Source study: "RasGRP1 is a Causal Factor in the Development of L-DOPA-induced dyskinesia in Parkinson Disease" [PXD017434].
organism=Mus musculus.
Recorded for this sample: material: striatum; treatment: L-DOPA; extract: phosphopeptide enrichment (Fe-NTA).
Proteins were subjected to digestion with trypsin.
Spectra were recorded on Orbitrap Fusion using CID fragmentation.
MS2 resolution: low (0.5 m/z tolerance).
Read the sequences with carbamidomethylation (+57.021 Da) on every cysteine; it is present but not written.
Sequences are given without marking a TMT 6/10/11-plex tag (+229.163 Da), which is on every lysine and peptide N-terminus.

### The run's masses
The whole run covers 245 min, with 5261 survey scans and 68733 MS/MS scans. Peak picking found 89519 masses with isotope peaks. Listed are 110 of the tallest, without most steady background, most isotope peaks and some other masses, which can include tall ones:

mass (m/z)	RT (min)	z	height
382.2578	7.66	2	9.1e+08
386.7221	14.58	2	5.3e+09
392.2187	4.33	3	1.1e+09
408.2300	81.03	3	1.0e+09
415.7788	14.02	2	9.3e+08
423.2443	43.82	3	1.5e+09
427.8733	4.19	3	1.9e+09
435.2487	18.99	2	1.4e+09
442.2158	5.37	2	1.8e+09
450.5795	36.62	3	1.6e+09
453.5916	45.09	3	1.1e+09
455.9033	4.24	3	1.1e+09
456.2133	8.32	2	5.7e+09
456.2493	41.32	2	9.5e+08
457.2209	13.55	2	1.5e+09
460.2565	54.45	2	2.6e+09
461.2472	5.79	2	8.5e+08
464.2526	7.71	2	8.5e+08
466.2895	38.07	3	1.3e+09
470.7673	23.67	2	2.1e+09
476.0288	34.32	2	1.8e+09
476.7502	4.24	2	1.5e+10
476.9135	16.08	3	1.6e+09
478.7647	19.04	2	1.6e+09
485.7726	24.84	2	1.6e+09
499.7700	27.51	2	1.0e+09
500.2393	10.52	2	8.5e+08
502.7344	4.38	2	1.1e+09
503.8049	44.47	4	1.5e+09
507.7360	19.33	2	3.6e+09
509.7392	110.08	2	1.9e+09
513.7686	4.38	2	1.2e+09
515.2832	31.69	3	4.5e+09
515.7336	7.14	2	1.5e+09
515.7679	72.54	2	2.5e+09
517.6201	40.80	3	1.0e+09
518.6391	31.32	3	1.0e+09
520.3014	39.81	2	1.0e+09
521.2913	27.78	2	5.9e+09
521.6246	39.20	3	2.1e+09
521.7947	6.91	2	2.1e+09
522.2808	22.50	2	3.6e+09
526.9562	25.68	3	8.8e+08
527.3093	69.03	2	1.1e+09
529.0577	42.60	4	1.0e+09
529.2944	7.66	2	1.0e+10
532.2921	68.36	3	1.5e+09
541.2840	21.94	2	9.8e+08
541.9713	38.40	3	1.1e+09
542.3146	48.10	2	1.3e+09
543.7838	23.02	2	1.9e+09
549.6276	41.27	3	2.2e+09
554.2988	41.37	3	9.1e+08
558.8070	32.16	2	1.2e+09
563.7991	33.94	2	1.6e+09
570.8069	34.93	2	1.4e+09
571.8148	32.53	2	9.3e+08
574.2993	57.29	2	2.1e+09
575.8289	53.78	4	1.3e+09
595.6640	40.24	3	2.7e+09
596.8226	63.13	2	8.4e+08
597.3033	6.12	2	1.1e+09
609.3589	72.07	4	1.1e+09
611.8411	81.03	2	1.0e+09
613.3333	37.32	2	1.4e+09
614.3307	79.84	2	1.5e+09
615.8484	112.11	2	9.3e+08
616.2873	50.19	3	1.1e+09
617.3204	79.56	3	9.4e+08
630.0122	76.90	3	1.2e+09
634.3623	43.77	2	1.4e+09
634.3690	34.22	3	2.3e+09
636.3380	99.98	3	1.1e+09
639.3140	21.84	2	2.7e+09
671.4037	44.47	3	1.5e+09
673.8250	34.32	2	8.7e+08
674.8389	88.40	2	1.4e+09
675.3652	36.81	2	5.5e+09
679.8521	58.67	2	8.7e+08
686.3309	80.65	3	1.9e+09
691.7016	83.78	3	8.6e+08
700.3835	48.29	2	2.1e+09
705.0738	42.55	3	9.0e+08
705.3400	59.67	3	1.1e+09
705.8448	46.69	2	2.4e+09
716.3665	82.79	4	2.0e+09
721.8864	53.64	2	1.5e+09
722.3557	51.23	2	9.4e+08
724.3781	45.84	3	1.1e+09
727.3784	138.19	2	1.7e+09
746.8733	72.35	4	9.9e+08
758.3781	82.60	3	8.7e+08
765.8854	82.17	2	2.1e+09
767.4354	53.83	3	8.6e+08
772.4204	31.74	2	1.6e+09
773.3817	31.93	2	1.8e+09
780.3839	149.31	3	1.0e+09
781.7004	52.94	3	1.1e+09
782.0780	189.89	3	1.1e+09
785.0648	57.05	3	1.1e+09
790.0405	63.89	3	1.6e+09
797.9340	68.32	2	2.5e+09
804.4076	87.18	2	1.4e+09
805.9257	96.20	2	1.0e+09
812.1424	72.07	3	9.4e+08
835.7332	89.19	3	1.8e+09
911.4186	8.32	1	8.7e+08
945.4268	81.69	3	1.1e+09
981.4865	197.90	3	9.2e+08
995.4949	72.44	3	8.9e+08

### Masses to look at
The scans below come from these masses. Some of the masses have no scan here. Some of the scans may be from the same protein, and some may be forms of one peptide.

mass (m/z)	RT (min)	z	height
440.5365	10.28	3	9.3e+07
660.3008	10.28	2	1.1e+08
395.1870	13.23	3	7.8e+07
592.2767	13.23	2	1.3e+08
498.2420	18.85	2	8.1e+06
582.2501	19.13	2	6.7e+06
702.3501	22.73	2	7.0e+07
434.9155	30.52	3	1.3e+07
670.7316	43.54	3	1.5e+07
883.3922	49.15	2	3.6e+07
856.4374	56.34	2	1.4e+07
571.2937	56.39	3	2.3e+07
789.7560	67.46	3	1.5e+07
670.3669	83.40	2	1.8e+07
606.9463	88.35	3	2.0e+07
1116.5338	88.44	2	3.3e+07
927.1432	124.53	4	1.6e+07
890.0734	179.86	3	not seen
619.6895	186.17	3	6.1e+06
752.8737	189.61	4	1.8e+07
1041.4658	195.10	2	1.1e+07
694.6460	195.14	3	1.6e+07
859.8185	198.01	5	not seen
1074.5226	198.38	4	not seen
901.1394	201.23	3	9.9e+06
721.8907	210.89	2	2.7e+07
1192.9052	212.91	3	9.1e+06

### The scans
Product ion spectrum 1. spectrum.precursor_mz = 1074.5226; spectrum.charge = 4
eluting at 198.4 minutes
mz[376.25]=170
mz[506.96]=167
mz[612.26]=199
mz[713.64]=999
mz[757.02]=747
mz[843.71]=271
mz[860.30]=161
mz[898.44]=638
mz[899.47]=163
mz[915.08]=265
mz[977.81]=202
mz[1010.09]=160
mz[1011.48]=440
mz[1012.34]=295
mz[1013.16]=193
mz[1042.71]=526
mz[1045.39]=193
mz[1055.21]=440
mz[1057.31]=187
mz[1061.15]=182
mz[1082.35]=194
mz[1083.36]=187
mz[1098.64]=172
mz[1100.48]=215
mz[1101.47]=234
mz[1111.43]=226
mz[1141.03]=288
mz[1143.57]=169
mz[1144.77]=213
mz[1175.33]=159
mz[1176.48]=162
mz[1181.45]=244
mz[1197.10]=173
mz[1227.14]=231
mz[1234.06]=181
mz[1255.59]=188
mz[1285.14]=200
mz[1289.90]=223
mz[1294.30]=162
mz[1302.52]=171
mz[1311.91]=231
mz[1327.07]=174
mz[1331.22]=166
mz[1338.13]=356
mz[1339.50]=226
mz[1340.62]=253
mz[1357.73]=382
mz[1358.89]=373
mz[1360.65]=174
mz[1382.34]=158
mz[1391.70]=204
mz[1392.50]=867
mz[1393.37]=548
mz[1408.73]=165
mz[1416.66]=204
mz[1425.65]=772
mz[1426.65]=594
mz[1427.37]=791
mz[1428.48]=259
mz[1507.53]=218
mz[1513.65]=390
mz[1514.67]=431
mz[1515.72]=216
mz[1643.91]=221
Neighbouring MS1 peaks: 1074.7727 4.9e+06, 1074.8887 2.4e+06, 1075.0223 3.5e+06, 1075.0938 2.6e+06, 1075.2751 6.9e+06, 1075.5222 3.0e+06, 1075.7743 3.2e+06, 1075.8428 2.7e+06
Peptide: TS[+79.9663]PSSFPSPSTQPPGPSWTATFDTVPMDAPTGPPVSK
Estimated probability: 50%
Could also be: TSPS[+79.9663]SFPSPSTQPPGPSWTATFDTVPMDAPTGPPVSK - 15%; TSPSS[+79.9663]FPSPSTQPPGPSWTATFDTVPMDAPTGPPVSK - 10%; TSPSSFPS[+79.9663]PSTQPPGPSWTATFDTVPMDAPTGPPVSK - 10%; another sequence or form - 15%
The doubt is over which residue is modified.
Protein: Serine/threonine-protein phosphatase 6 regulatory subunit 1 (Ppp6r1, Q7TSI3), if the peptide is right
Ions assigned (top candidate): 376.25 y1, 713.64 y12++, 1011.48 y8, 1012.34 y8 isotope, 1082.35 b8-H2O or y9, 1100.48 b8, 1391.70 y25++, 1408.73 y12-NH3, 1425.65 y12, 1426.65 y12 isotope, 1513.65 b12, 1514.67 b12 isotope

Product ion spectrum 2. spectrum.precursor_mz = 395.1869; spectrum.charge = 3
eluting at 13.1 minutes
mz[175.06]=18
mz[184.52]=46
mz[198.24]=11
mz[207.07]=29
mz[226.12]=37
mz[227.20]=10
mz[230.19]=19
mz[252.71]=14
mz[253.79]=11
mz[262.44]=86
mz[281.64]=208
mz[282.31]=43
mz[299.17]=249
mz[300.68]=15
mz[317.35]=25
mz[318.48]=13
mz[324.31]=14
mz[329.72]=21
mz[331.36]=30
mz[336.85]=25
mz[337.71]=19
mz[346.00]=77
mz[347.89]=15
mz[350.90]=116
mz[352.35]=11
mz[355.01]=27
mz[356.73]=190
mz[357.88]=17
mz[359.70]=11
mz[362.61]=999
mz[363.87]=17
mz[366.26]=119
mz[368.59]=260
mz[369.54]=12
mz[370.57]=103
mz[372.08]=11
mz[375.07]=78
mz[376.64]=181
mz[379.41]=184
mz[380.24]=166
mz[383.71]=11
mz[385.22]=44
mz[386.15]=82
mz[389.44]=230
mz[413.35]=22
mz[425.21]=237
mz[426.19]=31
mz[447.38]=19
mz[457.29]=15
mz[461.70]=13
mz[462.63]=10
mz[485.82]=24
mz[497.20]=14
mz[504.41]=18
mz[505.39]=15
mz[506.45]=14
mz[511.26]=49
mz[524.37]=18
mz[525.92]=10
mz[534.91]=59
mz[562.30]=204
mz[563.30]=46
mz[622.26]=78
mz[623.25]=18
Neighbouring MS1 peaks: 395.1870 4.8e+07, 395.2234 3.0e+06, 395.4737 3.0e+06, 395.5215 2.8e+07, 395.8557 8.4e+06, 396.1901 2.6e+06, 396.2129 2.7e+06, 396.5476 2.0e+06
Peptide: S[+79.9663]PQHYSR
Estimated probability: 95%
Could also be: -
Protein: Isoform 4 of Actin-binding LIM protein 2 (Ablim2, Q8BL65-4) (or a close relative)
Ions assigned: 281.64 y4++, 331.36 b4-H3PO4++, 362.61 precursor-H3PO4+++, 389.44 precursor-H2O+++, 425.21 y3, 426.19 y3 isotope, 562.30 y4, 563.30 y4 isotope, 622.26 b3, 623.25 b3 isotope

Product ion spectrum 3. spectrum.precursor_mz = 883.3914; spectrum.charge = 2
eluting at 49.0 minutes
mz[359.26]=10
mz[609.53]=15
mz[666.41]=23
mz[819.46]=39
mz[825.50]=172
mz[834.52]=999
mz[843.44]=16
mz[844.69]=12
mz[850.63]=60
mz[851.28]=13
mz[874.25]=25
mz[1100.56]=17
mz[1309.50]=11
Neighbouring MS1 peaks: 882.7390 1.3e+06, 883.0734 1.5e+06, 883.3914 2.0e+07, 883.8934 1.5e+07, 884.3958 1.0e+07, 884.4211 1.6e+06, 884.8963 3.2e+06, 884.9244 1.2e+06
Peptide: EHLGPGSS[+79.9663]QEMER
Estimated probability: 45%
Could also be: EHLGPGS[+79.9663]SQEMER - 45%
The doubt is over which residue is modified.
Protein: Secretogranin-2 (Scg2, Q03517)
Ions assigned (top candidate): 359.26 b1, 609.53 b3, 666.41 b4, 834.52 precursor-H3PO4++, 874.25 precursor-H2O++, 1309.50 y12-H3PO4

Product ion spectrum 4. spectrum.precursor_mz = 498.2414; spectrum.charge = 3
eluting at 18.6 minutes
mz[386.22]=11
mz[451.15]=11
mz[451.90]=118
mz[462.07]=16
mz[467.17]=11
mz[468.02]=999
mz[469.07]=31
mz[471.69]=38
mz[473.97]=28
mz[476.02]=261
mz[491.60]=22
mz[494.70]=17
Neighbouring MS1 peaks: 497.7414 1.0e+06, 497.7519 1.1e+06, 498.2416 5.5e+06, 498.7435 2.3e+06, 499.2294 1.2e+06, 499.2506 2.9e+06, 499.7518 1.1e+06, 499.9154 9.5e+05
Peptide: no confident match

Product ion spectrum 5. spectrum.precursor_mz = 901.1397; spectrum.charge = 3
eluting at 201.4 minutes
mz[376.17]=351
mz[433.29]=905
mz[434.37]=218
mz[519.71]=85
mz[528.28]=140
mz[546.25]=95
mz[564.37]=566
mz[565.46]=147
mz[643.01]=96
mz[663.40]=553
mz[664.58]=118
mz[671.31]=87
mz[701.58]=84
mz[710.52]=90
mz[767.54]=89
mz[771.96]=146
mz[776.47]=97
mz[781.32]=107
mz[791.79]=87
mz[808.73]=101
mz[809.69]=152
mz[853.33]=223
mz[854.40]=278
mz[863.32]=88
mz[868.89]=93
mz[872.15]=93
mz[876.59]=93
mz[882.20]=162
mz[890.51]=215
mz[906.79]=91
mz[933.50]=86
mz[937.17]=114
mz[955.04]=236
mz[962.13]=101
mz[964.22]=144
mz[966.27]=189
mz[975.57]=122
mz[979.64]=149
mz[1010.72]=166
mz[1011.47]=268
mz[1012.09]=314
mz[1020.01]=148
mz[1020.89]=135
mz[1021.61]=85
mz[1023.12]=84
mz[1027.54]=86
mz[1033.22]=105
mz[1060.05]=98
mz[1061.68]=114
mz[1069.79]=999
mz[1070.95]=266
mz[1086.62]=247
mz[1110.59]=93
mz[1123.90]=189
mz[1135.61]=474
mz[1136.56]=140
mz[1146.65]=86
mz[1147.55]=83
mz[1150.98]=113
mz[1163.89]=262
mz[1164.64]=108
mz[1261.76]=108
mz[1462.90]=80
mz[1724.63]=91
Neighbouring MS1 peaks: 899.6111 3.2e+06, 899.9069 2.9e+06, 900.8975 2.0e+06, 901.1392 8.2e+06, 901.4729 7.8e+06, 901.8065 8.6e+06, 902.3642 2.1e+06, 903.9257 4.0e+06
Peptide: NAIS[+79.9663]LPQLNQATYDSLVMGK
Estimated probability: 90%
Could also be: -
Protein: Cdc42 effector protein 1 (Cdc42ep1, Q91W92)
Ions assigned: 376.17 y1, 433.29 y2, 434.37 y2 isotope, 528.28 b3, 546.25 y3-H2O, 564.37 y3, 565.46 y3 isotope, 663.40 y4, 664.58 y4 isotope, 710.52 b5-H3PO4, 771.96 b12-H2O++, 776.47 y5, 781.32 b12++, 863.32 y6, 868.89 precursor-H3PO4+++, 1020.01 b16++, 1069.79 b17++, 1146.65 b8, 1163.89 b19++, 1462.90 b12-H3PO4

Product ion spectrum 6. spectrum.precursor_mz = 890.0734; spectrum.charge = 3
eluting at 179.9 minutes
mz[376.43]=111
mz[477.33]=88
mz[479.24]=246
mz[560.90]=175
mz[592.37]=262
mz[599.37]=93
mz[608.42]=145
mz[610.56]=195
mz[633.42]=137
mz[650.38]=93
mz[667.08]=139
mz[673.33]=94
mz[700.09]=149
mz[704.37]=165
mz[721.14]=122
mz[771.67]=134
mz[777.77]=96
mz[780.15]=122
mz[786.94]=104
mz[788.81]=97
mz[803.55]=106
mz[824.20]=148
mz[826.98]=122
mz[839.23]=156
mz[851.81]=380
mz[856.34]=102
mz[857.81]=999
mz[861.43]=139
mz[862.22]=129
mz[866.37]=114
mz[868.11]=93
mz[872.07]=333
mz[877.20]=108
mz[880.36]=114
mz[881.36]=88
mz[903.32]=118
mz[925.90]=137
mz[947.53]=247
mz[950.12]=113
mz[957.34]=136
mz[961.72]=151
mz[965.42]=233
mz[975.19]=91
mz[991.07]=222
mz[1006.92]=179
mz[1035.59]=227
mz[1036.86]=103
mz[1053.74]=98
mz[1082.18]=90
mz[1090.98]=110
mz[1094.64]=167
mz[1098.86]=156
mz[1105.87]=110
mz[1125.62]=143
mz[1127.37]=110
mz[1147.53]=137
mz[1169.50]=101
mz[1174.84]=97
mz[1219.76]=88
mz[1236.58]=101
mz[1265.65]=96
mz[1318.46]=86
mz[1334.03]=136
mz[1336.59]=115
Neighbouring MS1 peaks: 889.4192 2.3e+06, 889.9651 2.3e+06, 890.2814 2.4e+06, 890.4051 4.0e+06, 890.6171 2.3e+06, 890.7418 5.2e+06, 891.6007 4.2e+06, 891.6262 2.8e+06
Peptide: GEVNAADAFDIGS[+79.9663]FDEEDTK
Estimated probability: 99%
Could also be: -
Protein: Beta-adrenergic receptor kinase 1 (Grk2, Q99MK8) (or a close relative)
Ions assigned: 376.43 y1, 477.33 y2, 592.37 y3, 610.56 b10++, 667.08 b11++, 704.37 y4-NH3, 803.55 b14-H3PO4++, 856.34 y12++, 857.81 precursor-H3PO4+++, 957.34 b8, 965.42 y6, 1318.46 y9-H2O, 1336.59 y9

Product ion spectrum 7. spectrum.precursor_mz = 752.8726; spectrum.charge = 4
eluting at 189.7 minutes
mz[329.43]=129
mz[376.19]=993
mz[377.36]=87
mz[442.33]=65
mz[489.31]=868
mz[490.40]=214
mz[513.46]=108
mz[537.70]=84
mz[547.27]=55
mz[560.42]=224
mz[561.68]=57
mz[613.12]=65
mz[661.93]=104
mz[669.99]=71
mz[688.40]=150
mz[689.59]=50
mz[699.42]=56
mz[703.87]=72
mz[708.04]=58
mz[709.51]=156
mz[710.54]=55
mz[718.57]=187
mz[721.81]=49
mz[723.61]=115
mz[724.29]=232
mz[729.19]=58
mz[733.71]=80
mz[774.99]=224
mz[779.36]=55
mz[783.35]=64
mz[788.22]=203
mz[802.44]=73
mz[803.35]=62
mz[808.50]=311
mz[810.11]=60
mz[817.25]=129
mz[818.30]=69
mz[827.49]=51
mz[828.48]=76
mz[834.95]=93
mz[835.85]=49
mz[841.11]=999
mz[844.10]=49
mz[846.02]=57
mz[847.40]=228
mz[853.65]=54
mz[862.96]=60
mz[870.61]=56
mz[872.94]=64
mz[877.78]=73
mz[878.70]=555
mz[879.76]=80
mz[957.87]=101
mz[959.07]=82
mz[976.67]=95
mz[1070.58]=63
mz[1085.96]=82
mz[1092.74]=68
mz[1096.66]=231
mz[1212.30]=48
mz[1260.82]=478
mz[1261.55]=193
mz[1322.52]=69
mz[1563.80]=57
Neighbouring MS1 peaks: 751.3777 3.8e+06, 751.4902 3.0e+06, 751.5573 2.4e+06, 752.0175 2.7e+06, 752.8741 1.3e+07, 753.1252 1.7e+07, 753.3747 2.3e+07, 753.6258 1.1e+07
Peptide: VPSPVSS[+79.9663]EDDLQEEEQLEQAIK
Estimated probability: 55%
Could also be: VPSPVS[+79.9663]SEDDLQEEEQLEQAIK - 40%; VPS[+79.9663]PVSSEDDLQEEEQLEQAIK - 5%
The doubt is over which residue is modified.
Protein: Secretogranin-2 (Scg2, Q03517)
Ions assigned (top candidate): 329.43 b1, 376.19 y1, 377.36 y1 isotope, 489.31 y2, 490.40 y2 isotope, 513.46 b3, 560.42 y3, 661.93 b10++, 688.40 y4, 689.59 y4 isotope, 709.51 b5, 710.54 b5 isotope, 718.57 b11++, 723.61 y10++, 733.71 b12-H3PO4++, 817.25 y5, 818.30 y5 isotope, 834.95 y12-H2O++, 844.10 y12++, 1096.66 b17++, 1260.82 b20++, 1322.52 b10, 1563.80 b12

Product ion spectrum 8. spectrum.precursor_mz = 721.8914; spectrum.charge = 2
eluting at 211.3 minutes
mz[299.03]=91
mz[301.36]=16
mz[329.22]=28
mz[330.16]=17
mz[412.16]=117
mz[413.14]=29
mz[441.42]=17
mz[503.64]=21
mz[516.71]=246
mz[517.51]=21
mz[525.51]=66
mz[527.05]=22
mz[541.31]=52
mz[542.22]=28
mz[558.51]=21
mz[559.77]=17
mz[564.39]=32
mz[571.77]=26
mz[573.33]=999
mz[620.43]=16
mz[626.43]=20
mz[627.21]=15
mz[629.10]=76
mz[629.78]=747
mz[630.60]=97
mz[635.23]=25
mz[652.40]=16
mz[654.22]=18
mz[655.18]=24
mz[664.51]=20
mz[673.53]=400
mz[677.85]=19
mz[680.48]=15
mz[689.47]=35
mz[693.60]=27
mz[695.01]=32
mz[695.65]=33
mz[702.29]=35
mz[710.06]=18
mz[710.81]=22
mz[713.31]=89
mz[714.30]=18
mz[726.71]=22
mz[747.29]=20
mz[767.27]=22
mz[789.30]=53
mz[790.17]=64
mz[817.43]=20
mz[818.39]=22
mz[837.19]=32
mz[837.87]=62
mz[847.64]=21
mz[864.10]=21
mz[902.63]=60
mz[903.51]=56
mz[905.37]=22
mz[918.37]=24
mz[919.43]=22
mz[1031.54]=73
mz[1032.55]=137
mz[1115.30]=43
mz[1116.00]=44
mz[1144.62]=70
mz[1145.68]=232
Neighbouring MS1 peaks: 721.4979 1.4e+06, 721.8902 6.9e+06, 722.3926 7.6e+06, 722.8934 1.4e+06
Peptide: VPVTYLELLS[+79.9663]
Estimated probability: 90%
Could also be: -
Protein: Endophilin-B2 (Sh3glb2, Q8R3V5)
Ions assigned: 299.03 y2, 329.22 b1, 412.16 y3, 413.14 y3 isotope, 525.51 b3, 541.31 y4, 789.30 b5, 902.63 b6, 918.37 y7, 1031.54 b7, 1144.62 b8

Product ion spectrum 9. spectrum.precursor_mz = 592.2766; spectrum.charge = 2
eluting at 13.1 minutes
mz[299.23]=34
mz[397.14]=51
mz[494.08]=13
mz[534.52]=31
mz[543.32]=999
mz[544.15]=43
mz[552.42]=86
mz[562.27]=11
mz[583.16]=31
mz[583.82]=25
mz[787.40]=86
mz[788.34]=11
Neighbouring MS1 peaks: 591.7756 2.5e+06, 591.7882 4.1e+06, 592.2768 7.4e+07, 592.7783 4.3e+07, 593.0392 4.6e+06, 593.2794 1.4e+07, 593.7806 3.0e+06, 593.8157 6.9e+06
Peptide: S[+79.9663]PQHYSR
Estimated probability: 98%
Could also be: -
Protein: Isoform 4 of Actin-binding LIM protein 2 (Ablim2, Q8BL65-4) (or a close relative)
Ions assigned: 397.14 b1, 543.32 precursor-H3PO4++, 562.27 y4, 583.16 precursor-H2O++, 787.40 y6, 788.34 y6 isotope

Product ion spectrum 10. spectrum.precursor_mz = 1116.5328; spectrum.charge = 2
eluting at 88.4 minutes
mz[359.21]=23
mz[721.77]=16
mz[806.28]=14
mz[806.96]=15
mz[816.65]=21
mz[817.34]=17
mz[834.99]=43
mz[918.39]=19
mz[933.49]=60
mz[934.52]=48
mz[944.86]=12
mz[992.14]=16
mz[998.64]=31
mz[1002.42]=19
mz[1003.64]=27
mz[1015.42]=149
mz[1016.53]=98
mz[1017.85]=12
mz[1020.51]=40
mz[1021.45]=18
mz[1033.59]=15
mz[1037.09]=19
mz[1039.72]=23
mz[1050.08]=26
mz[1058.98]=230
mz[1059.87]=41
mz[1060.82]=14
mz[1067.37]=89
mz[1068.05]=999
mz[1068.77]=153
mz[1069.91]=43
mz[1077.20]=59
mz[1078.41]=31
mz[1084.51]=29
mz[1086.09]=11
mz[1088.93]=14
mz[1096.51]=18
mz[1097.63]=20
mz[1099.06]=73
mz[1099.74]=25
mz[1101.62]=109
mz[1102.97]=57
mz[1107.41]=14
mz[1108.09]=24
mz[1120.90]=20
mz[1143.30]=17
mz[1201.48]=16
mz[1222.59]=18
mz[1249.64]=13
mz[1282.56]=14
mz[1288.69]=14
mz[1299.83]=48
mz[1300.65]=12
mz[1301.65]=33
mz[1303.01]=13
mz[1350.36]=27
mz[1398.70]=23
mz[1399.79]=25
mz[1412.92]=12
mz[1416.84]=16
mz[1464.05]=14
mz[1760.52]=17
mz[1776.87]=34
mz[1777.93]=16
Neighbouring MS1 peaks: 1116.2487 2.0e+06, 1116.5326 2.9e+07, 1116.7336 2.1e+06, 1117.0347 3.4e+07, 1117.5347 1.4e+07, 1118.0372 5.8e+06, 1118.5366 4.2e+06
Peptide: TSSESIVSVPASSTSGS[+79.9663]PSR
Estimated probability: 55%
Could also be: TSSESIVSVPASS[+79.9663]TSGSPSR - 10%; TSSESIVSVPASSTS[+79.9663]GSPSR - 10%; TSSESIVSVPAS[+79.9663]STSGSPSR - 5%; another sequence or form - 20%
The doubt is over which residue is modified.
Protein: Isoform 4 of Actin-binding LIM protein 2 (Ablim2, Q8BL65-4) (or a close relative), if the peptide is right
Ions assigned (top candidate): 359.21 y3, 816.65 b6-H2O, 918.39 y10-H3PO4, 933.49 b7, 1003.64 b8-NH3, 1015.42 y11-H3PO4, 1020.51 b8, 1021.45 b8 isotope, 1067.37 precursor-H3PO4++, 1101.62 b9-H2O, 1299.83 y13, 1300.65 y14-H3PO4, 1398.70 y14, 1399.79 y14 isotope

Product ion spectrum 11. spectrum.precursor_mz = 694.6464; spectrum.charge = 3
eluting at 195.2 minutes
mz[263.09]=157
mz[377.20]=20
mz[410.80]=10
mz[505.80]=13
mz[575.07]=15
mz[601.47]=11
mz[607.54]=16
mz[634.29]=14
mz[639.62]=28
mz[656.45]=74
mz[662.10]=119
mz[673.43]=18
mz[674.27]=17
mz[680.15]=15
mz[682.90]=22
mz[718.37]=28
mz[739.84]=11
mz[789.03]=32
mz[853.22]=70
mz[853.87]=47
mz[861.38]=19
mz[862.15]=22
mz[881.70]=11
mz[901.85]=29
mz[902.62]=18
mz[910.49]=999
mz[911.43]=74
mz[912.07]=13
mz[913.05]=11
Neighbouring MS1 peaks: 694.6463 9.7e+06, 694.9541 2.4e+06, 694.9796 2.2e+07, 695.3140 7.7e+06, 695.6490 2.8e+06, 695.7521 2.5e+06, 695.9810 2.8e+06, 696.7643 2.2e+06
Peptide: FPLMYEENS[+79.9663]RENPF
Estimated probability: 98%
Could also be: -
Protein: Secretogranin-2 (Scg2, Q03517)
Ions assigned: 263.09 y2, 682.90 y10++, 718.37 b4, 789.03 b10++, 910.49 b12++

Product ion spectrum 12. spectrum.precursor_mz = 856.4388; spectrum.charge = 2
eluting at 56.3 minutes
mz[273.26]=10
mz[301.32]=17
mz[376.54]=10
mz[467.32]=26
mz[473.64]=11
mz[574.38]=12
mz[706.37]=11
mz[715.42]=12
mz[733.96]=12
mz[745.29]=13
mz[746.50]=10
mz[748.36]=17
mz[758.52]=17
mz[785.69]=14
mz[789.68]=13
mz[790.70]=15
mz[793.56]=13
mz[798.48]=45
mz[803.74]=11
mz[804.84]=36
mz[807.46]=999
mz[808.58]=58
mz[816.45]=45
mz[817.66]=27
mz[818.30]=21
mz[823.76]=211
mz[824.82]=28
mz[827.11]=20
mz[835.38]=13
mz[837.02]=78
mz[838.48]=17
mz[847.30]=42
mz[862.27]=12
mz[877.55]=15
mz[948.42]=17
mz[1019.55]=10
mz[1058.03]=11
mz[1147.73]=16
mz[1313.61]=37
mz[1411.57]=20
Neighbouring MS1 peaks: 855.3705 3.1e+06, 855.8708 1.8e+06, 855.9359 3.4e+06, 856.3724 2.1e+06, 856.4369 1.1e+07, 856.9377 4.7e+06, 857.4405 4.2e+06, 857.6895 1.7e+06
Peptide: APS[+79.9663]QAAESSPTK
Estimated probability: 99%
Could also be: -
Protein: RalBP1-associated Eps domain-containing protein 2 (Reps2, Q80XA6)
Ions assigned: 467.32 b3-H3PO4, 807.46 precursor-H3PO4++, 818.30 b6-NH3, 847.30 precursor-H2O++, 1313.61 y11-H3PO4, 1411.57 y11

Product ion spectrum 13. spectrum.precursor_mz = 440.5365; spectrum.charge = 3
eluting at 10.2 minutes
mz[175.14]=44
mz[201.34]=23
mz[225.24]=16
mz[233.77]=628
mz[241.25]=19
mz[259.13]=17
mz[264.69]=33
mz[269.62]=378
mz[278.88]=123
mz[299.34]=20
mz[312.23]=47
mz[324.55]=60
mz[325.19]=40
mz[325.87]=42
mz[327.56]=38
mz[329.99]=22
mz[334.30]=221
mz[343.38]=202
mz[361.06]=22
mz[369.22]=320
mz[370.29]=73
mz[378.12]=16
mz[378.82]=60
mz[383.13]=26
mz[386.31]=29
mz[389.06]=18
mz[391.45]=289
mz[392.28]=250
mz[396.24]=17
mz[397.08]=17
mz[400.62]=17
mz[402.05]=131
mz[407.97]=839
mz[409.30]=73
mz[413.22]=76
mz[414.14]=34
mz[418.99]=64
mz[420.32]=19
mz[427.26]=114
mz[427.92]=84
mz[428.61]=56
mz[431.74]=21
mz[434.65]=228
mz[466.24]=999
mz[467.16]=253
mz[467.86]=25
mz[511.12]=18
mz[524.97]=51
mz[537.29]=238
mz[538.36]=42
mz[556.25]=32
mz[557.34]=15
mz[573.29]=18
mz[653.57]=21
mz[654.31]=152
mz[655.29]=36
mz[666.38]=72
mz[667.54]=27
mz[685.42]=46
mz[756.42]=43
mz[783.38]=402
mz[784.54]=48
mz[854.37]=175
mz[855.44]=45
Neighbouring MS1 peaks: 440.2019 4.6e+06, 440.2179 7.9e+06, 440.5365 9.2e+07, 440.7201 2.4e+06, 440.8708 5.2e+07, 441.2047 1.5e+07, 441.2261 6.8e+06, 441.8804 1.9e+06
Peptide: S[+79.9663]QEEAPGHR
Estimated probability: 99%
Could also be: -
Protein: Neurosecretory protein VGF (Vgf, Q0VGU4)
Ions assigned: 175.14 y1, 233.77 y4++, 269.62 y5++, 278.88 b3-H3PO4++, 312.23 y2, 343.38 b4-H3PO4++, 369.22 y3, 370.29 y3 isotope, 378.82 b5-H3PO4++, 407.97 precursor-H3PO4+++, 427.26 b2-H3PO4 or b6-H3PO4++, 427.92 b5++, 434.65 precursor-H2O+++, 466.24 y4, 467.16 y4 isotope, 537.29 y5, 538.36 y5 isotope, 556.25 b3-H3PO4, 557.34 b3-H3PO4 isotope, 654.31 b3, 655.29 b3 isotope, 666.38 y6, 667.54 y6 isotope, 685.42 b4-H3PO4, 756.42 b5-H3PO4, 783.38 b4, 784.54 b4 isotope, 854.37 b5, 855.44 b5 isotope

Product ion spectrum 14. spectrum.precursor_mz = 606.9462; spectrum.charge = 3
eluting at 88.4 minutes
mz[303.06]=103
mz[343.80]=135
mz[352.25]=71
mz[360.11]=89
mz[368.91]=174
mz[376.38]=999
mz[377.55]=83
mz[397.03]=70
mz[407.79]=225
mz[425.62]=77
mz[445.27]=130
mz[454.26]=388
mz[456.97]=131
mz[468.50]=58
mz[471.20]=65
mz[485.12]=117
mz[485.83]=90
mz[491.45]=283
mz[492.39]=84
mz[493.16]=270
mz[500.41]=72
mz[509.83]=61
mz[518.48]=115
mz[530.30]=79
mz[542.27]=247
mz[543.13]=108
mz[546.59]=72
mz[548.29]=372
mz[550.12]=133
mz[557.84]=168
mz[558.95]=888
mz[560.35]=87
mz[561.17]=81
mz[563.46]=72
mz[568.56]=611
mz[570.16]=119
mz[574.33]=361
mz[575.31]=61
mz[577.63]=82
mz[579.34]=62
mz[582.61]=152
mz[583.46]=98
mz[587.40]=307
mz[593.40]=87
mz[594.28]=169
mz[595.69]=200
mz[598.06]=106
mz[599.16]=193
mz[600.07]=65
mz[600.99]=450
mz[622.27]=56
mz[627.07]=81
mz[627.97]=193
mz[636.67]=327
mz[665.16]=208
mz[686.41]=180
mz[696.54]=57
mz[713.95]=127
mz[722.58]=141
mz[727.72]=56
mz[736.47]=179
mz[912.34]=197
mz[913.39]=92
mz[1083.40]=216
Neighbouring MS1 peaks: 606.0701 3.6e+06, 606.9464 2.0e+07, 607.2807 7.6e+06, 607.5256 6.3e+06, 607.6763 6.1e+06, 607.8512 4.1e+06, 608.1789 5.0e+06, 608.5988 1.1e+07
Peptide: SCSGVEFSTSGHAYT
Estimated probability: 95%
Could also be: -
Protein: Non-selective voltage-gated ion channel VDAC3 (Vdac3, Q60931)
Ions assigned: 368.91 y7++, 485.83 y9++, 491.45 y4, 492.39 y4 isotope, 530.30 y5-H2O, 542.27 b8++, 548.29 y5, 600.99 precursor-H2O+++, 636.67 b10++, 665.16 b11++, 736.47 y7, 1083.40 b8

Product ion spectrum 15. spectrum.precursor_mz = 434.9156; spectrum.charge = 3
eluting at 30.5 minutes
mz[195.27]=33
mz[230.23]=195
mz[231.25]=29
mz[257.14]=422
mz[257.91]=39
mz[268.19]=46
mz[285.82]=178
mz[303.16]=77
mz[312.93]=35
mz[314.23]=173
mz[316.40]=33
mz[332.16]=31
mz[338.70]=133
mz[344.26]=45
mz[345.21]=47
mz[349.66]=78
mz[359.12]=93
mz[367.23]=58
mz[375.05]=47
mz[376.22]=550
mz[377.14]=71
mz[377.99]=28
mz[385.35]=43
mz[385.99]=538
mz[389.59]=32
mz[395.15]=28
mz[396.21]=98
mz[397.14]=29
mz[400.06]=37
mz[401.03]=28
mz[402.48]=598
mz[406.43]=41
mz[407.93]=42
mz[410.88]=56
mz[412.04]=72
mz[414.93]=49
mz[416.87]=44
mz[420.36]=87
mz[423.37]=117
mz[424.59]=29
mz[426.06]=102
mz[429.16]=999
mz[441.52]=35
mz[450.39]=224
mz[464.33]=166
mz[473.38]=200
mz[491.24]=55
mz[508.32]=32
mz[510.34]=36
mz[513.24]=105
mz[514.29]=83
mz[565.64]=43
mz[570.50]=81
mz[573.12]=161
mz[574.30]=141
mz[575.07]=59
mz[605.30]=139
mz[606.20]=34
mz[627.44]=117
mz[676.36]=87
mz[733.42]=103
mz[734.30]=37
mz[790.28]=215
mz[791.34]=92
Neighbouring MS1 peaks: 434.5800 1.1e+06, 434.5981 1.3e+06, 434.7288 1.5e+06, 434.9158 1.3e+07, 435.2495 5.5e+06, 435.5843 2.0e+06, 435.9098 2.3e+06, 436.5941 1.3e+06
Peptide: NFNAGGHK
Estimated probability: 99%
Could also be: -
Protein: Non-selective voltage-gated ion channel VDAC3 (Vdac3, Q60931)
Ions assigned: 257.14 y2++, 285.82 y3++, 314.23 y4++, 338.70 b4++, 344.26 b1, 349.66 y5++, 376.22 y1, 377.14 y1 isotope, 429.16 precursor-H2O+++, 464.33 b7++, 473.38 b2-H2O, 491.24 b2, 513.24 y2, 570.50 y3, 605.30 b3, 606.20 b3 isotope, 627.44 y4, 676.36 b4, 733.42 b5, 734.30 b5 isotope, 790.28 b6, 791.34 b6 isotope

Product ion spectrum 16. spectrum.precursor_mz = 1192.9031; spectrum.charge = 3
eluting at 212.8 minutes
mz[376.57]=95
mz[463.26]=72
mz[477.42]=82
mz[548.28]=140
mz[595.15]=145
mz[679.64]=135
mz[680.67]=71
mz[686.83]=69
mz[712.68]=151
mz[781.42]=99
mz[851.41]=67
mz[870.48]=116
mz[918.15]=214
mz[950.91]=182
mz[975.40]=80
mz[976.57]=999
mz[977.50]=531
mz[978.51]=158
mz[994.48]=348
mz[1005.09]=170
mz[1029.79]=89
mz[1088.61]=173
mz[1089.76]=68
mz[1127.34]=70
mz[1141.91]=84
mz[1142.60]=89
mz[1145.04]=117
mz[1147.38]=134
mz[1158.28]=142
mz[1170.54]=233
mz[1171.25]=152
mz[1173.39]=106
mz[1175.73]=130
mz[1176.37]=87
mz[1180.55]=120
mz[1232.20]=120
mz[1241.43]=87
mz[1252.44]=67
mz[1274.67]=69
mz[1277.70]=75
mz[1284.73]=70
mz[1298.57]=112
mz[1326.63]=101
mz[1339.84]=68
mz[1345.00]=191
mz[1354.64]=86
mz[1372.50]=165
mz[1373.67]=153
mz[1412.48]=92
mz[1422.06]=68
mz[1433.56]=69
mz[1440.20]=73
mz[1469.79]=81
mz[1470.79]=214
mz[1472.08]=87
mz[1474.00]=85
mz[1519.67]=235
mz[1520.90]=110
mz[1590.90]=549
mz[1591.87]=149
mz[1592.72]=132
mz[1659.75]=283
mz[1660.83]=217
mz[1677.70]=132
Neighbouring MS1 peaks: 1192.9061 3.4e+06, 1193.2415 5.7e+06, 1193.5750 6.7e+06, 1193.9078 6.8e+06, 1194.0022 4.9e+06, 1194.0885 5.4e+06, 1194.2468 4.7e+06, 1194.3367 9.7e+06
Peptide: WNS[+79.9663]NDFIDAFASPTEVEGVPDPTVMATK
Estimated probability: 99%
Could also be: -
Protein: Membrane-associated phosphatidylinositol transfer protein 1 (Pitpnm1, O35954)
Ions assigned: 477.42 y2, 548.28 y3, 595.15 y9++, 679.64 y4, 680.67 y4 isotope, 686.83 b9++, 851.41 y14++, 950.91 y16++, 975.40 b6-H3PO4, 976.57 y7, 977.50 y7 isotope, 994.48 y17++, 1029.79 y18++, 1088.61 b7-H3PO4, 1089.76 b7-H3PO4 isotope, 1274.67 b9-H3PO4, 1284.73 b8-NH3, 1326.63 y23++ or y11-H2O, 1345.00 y11, 1354.64 b9-H2O, 1372.50 b9, 1373.67 b9 isotope, 1474.00 y12, 1519.67 b10, 1590.90 b11, 1591.87 b11 isotope, 1659.75 b12-H2O, 1660.83 b12-H2O isotope, 1677.70 b12

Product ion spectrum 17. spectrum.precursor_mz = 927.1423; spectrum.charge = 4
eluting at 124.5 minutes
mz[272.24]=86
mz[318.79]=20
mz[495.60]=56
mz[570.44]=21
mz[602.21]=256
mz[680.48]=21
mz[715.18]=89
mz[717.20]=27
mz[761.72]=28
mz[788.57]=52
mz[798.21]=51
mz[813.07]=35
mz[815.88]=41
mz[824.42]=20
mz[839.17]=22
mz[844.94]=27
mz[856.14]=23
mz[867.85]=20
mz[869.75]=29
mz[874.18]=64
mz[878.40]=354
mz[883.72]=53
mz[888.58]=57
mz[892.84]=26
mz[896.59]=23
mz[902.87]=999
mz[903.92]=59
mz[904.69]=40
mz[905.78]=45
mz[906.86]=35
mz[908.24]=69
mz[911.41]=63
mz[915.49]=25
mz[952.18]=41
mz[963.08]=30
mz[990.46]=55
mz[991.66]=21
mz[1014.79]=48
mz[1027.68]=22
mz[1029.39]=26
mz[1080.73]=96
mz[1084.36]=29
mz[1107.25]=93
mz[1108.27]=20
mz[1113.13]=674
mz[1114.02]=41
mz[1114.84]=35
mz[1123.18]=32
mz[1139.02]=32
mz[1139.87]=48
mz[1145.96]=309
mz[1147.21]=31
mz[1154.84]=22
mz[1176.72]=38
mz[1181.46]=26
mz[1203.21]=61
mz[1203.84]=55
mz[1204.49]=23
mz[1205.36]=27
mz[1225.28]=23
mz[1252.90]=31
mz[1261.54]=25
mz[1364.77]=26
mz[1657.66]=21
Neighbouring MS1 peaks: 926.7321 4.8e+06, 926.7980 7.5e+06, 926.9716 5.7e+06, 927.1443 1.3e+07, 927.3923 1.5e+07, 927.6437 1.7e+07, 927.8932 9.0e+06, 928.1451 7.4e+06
Peptide: VQIPVSHPDPEPVS[+79.9663]DNEDDS[+79.9663]YDEEVHDPR
Estimated probability: 55%
Could also be: VQIPVSHPDPEPVS[+79.9663]DNEDDSY[+79.9663]DEEVHDPR - 20%; VQIPVSHPDPEPVSDNEDDS[+79.9663]Y[+79.9663]DEEVHDPR - 15%
The doubt is over which residue is modified.
Protein: Tight junction protein 1 (Tjp1, P39447)
Ions assigned (top candidate): 272.24 y2, 570.44 b3, 602.21 b9++, 715.18 b11++, 813.07 b13++, 896.59 b14++, 902.87 precursor-H3PO4++++, 990.46 b7, 991.66 b7 isotope, 1084.36 b18-H3PO4++, 1107.25 b26+++, 1113.13 b27-H3PO4+++, 1145.96 b27+++, 1154.84 y19-H3PO4++, 1225.28 b20-H3PO4++

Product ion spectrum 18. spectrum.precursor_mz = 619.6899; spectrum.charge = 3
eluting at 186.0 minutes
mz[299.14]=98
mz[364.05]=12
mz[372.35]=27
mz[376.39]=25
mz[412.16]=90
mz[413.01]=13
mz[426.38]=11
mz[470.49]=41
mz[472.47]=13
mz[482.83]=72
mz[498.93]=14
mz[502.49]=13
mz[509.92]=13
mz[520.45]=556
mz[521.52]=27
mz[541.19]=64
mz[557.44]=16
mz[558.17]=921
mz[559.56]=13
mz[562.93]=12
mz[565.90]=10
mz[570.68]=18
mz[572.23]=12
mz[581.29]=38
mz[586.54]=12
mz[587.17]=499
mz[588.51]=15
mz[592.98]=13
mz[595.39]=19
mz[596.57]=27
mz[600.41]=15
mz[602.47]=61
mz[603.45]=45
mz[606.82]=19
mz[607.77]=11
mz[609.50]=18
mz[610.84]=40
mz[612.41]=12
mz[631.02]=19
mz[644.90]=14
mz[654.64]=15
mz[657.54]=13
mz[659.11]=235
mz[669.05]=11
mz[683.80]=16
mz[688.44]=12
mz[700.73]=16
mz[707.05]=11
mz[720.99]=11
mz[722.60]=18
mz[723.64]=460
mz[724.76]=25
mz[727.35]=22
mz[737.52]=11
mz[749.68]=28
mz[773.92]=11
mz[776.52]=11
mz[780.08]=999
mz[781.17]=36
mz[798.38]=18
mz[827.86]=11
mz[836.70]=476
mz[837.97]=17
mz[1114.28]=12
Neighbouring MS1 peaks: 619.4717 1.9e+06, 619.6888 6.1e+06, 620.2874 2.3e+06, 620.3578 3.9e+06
Relative to scan 8, this peptide measures about 414.28 Da heavier. Shared peaks include scan 8's y2, y3 and y4.
Peptide: GKVPVTYLELLS[+79.9663]
Estimated probability: 99%
Could also be: -
Protein: Endophilin-B2 (Sh3glb2, Q8R3V5)
Ions assigned: 299.14 y2, 372.35 b3++, 412.16 y3, 413.01 y3 isotope, 470.49 b5++, 541.19 y4, 587.17 precursor-H3PO4+++, 602.47 b7++, 659.11 b8++, 723.64 b9++, 780.08 b10++, 836.70 b11++

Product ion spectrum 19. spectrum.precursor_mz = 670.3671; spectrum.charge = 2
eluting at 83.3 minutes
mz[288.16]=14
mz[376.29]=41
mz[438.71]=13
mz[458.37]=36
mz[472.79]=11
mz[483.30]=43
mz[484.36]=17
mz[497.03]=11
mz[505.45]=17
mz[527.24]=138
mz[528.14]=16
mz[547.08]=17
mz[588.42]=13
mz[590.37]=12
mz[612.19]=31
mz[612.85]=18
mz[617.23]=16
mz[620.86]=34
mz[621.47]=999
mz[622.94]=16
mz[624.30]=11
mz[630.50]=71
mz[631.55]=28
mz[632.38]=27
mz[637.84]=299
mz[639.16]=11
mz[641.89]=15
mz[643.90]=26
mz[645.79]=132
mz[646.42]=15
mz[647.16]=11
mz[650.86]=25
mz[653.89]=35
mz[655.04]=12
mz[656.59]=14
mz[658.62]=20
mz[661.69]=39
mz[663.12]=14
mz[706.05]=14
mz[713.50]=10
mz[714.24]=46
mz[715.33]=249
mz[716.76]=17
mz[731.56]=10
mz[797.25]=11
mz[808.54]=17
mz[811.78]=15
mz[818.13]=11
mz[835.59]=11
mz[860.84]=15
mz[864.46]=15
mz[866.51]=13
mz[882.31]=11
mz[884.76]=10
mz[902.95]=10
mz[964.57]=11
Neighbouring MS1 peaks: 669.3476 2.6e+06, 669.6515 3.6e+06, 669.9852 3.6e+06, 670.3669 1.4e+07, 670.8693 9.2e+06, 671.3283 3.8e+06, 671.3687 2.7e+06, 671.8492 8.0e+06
Peptide: VES[+79.9663]PLEK
Estimated probability: 90%
Could also be: -
Protein: Phospholipid phosphatase-related protein type 5 (Plppr5, Q8BJ52)
Ions assigned: 376.29 y1, 458.37 b2, 527.24 b3-H3PO4, 528.14 b3-H3PO4 isotope, 621.47 precursor-H3PO4++, 715.33 y4

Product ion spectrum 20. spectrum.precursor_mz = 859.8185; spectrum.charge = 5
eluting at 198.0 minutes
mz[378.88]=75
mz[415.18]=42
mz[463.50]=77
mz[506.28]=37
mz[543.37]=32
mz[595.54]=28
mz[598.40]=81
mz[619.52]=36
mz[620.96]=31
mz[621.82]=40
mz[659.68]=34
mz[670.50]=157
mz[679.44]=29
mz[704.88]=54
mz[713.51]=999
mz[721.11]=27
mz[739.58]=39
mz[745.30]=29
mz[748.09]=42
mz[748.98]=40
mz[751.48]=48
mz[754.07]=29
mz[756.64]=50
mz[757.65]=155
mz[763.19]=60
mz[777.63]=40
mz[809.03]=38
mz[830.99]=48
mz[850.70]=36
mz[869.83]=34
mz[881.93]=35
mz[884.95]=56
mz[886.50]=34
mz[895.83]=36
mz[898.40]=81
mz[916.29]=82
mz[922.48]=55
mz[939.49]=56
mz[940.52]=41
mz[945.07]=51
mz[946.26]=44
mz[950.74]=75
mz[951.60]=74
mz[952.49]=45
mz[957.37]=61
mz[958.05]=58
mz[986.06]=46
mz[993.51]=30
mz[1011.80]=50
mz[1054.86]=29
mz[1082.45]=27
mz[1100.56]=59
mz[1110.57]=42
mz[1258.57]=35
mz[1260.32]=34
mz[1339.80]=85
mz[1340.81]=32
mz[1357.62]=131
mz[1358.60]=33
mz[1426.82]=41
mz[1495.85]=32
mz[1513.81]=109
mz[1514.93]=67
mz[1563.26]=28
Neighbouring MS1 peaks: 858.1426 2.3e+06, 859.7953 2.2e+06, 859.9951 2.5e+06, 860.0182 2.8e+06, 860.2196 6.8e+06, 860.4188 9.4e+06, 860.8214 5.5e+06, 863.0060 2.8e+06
Peptide: TS[+79.9663]PSSFPSPSTQPPGPSWTATFDTVPMDAPTGPPVSK
Estimated probability: 60%
Could also be: TSPS[+79.9663]SFPSPSTQPPGPSWTATFDTVPMDAPTGPPVSK - 15%; T[+79.9663]SPSSFPSPSTQPPGPSWTATFDTVPMDAPTGPPVSK - 5%; TSPSS[+79.9663]FPSPSTQPPGPSWTATFDTVPMDAPTGPPVSK - 5%; another sequence or form - 15%
The doubt is over which residue is modified.
Protein: Serine/threonine-protein phosphatase 6 regulatory subunit 1 (Ppp6r1, Q7TSI3)
Ions assigned (top candidate): 463.50 y2, 595.54 b3, 659.68 y4, 713.51 y12++, 739.58 y5-NH3, 751.48 b5-H2O, 756.64 y5, 757.65 b12++, 898.40 b6-H2O, 916.29 b6, 1011.80 y8, 1100.56 b8, 1357.62 a11, 1495.85 b12-H2O, 1513.81 b12, 1514.93 b12 isotope

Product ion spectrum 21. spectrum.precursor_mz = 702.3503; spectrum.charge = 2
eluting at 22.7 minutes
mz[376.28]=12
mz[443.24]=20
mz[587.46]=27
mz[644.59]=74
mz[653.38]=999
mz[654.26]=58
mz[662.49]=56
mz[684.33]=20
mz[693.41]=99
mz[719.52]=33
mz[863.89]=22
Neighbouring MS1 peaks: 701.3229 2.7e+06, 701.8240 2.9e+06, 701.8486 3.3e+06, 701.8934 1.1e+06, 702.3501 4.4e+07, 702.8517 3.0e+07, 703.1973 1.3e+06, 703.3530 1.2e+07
Peptide: S[+79.9663]GSGSGGASAK
Estimated probability: 45%
Could also be: SGS[+79.9663]GSGGASAK - 40%; another sequence or form - 15%
The doubt is over which residue is modified.
Protein: Serine/threonine-protein kinase WNK1 (Wnk1, P83741)
Ions assigned (top candidate): 376.28 y1, 443.24 b3-H3PO4, 653.38 precursor-H3PO4++, 662.49 y5, 693.41 precursor-H2O++, 719.52 y6

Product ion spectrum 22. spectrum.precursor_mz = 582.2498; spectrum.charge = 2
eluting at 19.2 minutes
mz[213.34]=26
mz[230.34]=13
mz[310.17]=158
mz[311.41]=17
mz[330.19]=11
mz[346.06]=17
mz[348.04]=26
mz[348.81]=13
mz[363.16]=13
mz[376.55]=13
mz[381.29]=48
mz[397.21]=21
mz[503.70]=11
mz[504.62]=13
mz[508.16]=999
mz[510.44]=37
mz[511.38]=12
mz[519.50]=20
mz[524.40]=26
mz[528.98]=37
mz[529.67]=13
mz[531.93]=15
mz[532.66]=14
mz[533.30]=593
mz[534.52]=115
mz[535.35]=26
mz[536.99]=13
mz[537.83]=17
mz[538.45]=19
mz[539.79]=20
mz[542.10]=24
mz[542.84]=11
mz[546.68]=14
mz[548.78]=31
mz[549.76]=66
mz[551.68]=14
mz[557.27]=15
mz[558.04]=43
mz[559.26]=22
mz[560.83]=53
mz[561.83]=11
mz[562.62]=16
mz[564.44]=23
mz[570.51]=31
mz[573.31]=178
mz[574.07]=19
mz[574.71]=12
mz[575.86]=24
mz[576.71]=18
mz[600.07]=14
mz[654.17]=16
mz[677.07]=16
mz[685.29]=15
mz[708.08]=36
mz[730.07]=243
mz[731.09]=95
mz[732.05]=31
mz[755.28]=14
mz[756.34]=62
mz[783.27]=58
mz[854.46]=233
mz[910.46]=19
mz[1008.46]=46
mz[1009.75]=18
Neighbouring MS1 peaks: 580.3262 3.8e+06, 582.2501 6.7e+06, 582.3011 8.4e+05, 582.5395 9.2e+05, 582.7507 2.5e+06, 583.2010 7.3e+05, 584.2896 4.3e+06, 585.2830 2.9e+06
Compared with scan 13, the neutral mass is about 156.10 Da lighter. Shared peaks include scan 13's b4 and b5. Moved by the same mass: that scan's y3 to 213.34 (y2 here), y4 to 310.17 (y3 here), y5 to 381.29 (y4 here), y6 to 510.44 (y5 here).
Peptide: S[+79.9663]QEEAPGH
Estimated probability: 99%
Could also be: -
Protein: Neurosecretory protein VGF (Vgf, Q0VGU4)
Ions assigned: 213.34 y2, 310.17 y3, 381.29 y4, 397.21 b1, 508.16 b2-NH3, 510.44 y5, 511.38 y5 isotope, 533.30 precursor-H3PO4++, 573.31 precursor-H2O++, 756.34 b5-H3PO4, 783.27 b4, 854.46 b5, 1008.46 b7

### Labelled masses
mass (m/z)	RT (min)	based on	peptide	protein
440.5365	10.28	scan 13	S[+79.9663]QEEAPGHR	Vgf
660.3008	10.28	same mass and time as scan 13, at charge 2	S[+79.9663]QEEAPGHR	Vgf
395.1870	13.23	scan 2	S[+79.9663]PQHYSR	Ablim2 (or a close relative)
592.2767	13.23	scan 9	S[+79.9663]PQHYSR	Ablim2 (or a close relative)
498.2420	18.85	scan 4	unknown	-
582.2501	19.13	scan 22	S[+79.9663]QEEAPGH	Vgf
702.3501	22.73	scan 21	S[+79.9663]GSGSGGASAK (site uncertain)	Wnk1
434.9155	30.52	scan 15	NFNAGGHK	Vdac3
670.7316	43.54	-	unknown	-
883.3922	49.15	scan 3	EHLGPGSS[+79.9663]QEMER (site uncertain)	Scg2
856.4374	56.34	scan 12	APS[+79.9663]QAAESSPTK	Reps2
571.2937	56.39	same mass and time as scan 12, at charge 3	APS[+79.9663]QAAESSPTK	Reps2
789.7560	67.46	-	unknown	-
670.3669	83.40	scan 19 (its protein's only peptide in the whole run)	VES[+79.9663]PLEK	Plppr5 (rests on one peptide)
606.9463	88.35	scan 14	SCSGVEFSTSGHAYT	Vdac3
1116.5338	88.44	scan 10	TSSESIVSVPASSTSGS[+79.9663]PSR (uncertain)	Ablim2 (or a close relative), if the peptide is right
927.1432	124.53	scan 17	VQIPVSHPDPEPVS[+79.9663]DNEDDS[+79.9663]YDEEVHDPR (site uncertain)	Tjp1
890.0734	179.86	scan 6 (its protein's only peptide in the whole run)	GEVNAADAFDIGS[+79.9663]FDEEDTK	Grk2 (or a close relative) (rests on one peptide)
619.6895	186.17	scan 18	GKVPVTYLELLS[+79.9663]	Sh3glb2
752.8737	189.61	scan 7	VPSPVSS[+79.9663]EDDLQEEEQLEQAIK (site uncertain)	Scg2
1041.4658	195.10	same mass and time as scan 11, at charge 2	FPLMYEENS[+79.9663]RENPF	Scg2
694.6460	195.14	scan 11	FPLMYEENS[+79.9663]RENPF	Scg2
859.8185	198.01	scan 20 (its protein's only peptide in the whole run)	TS[+79.9663]PSSFPSPSTQPPGPSWTATFDTVPMDAPTGPPVSK (site uncertain)	Ppp6r1 (rests on one peptide)
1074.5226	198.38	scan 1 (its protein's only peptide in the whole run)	TS[+79.9663]PSSFPSPSTQPPGPSWTATFDTVPMDAPTGPPVSK (uncertain)	Ppp6r1, if the peptide is right (rests on one peptide)
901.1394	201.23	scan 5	NAIS[+79.9663]LPQLNQATYDSLVMGK	Cdc42ep1
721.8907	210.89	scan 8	VPVTYLELLS[+79.9663]	Sh3glb2
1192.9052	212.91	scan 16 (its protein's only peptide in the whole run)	WNS[+79.9663]NDFIDAFASPTEVEGVPDPTVMATK	Pitpnm1 (rests on one peptide)

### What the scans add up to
- Scans 3, 7 and 11: 3 peptides of Secretogranin-2 (Scg2, Q03517). These scans cover residues 168-181 and 527-561 of its 617 residues.
- Scans 8 and 18: 2 peptides of Endophilin-B2 (Sh3glb2, Q8R3V5). These scans cover residues 389-400 of its 400 residues.
- Scans 13 and 22: 2 peptides of Neurosecretory protein VGF (Vgf, Q0VGU4). These scans cover residues 423-431 of its 617 residues.
- Scans 14 and 15: 2 peptides of Non-selective voltage-gated ion channel VDAC3 (Vdac3, Q60931). These scans cover residues 35-49 and 267-274 of its 283 residues.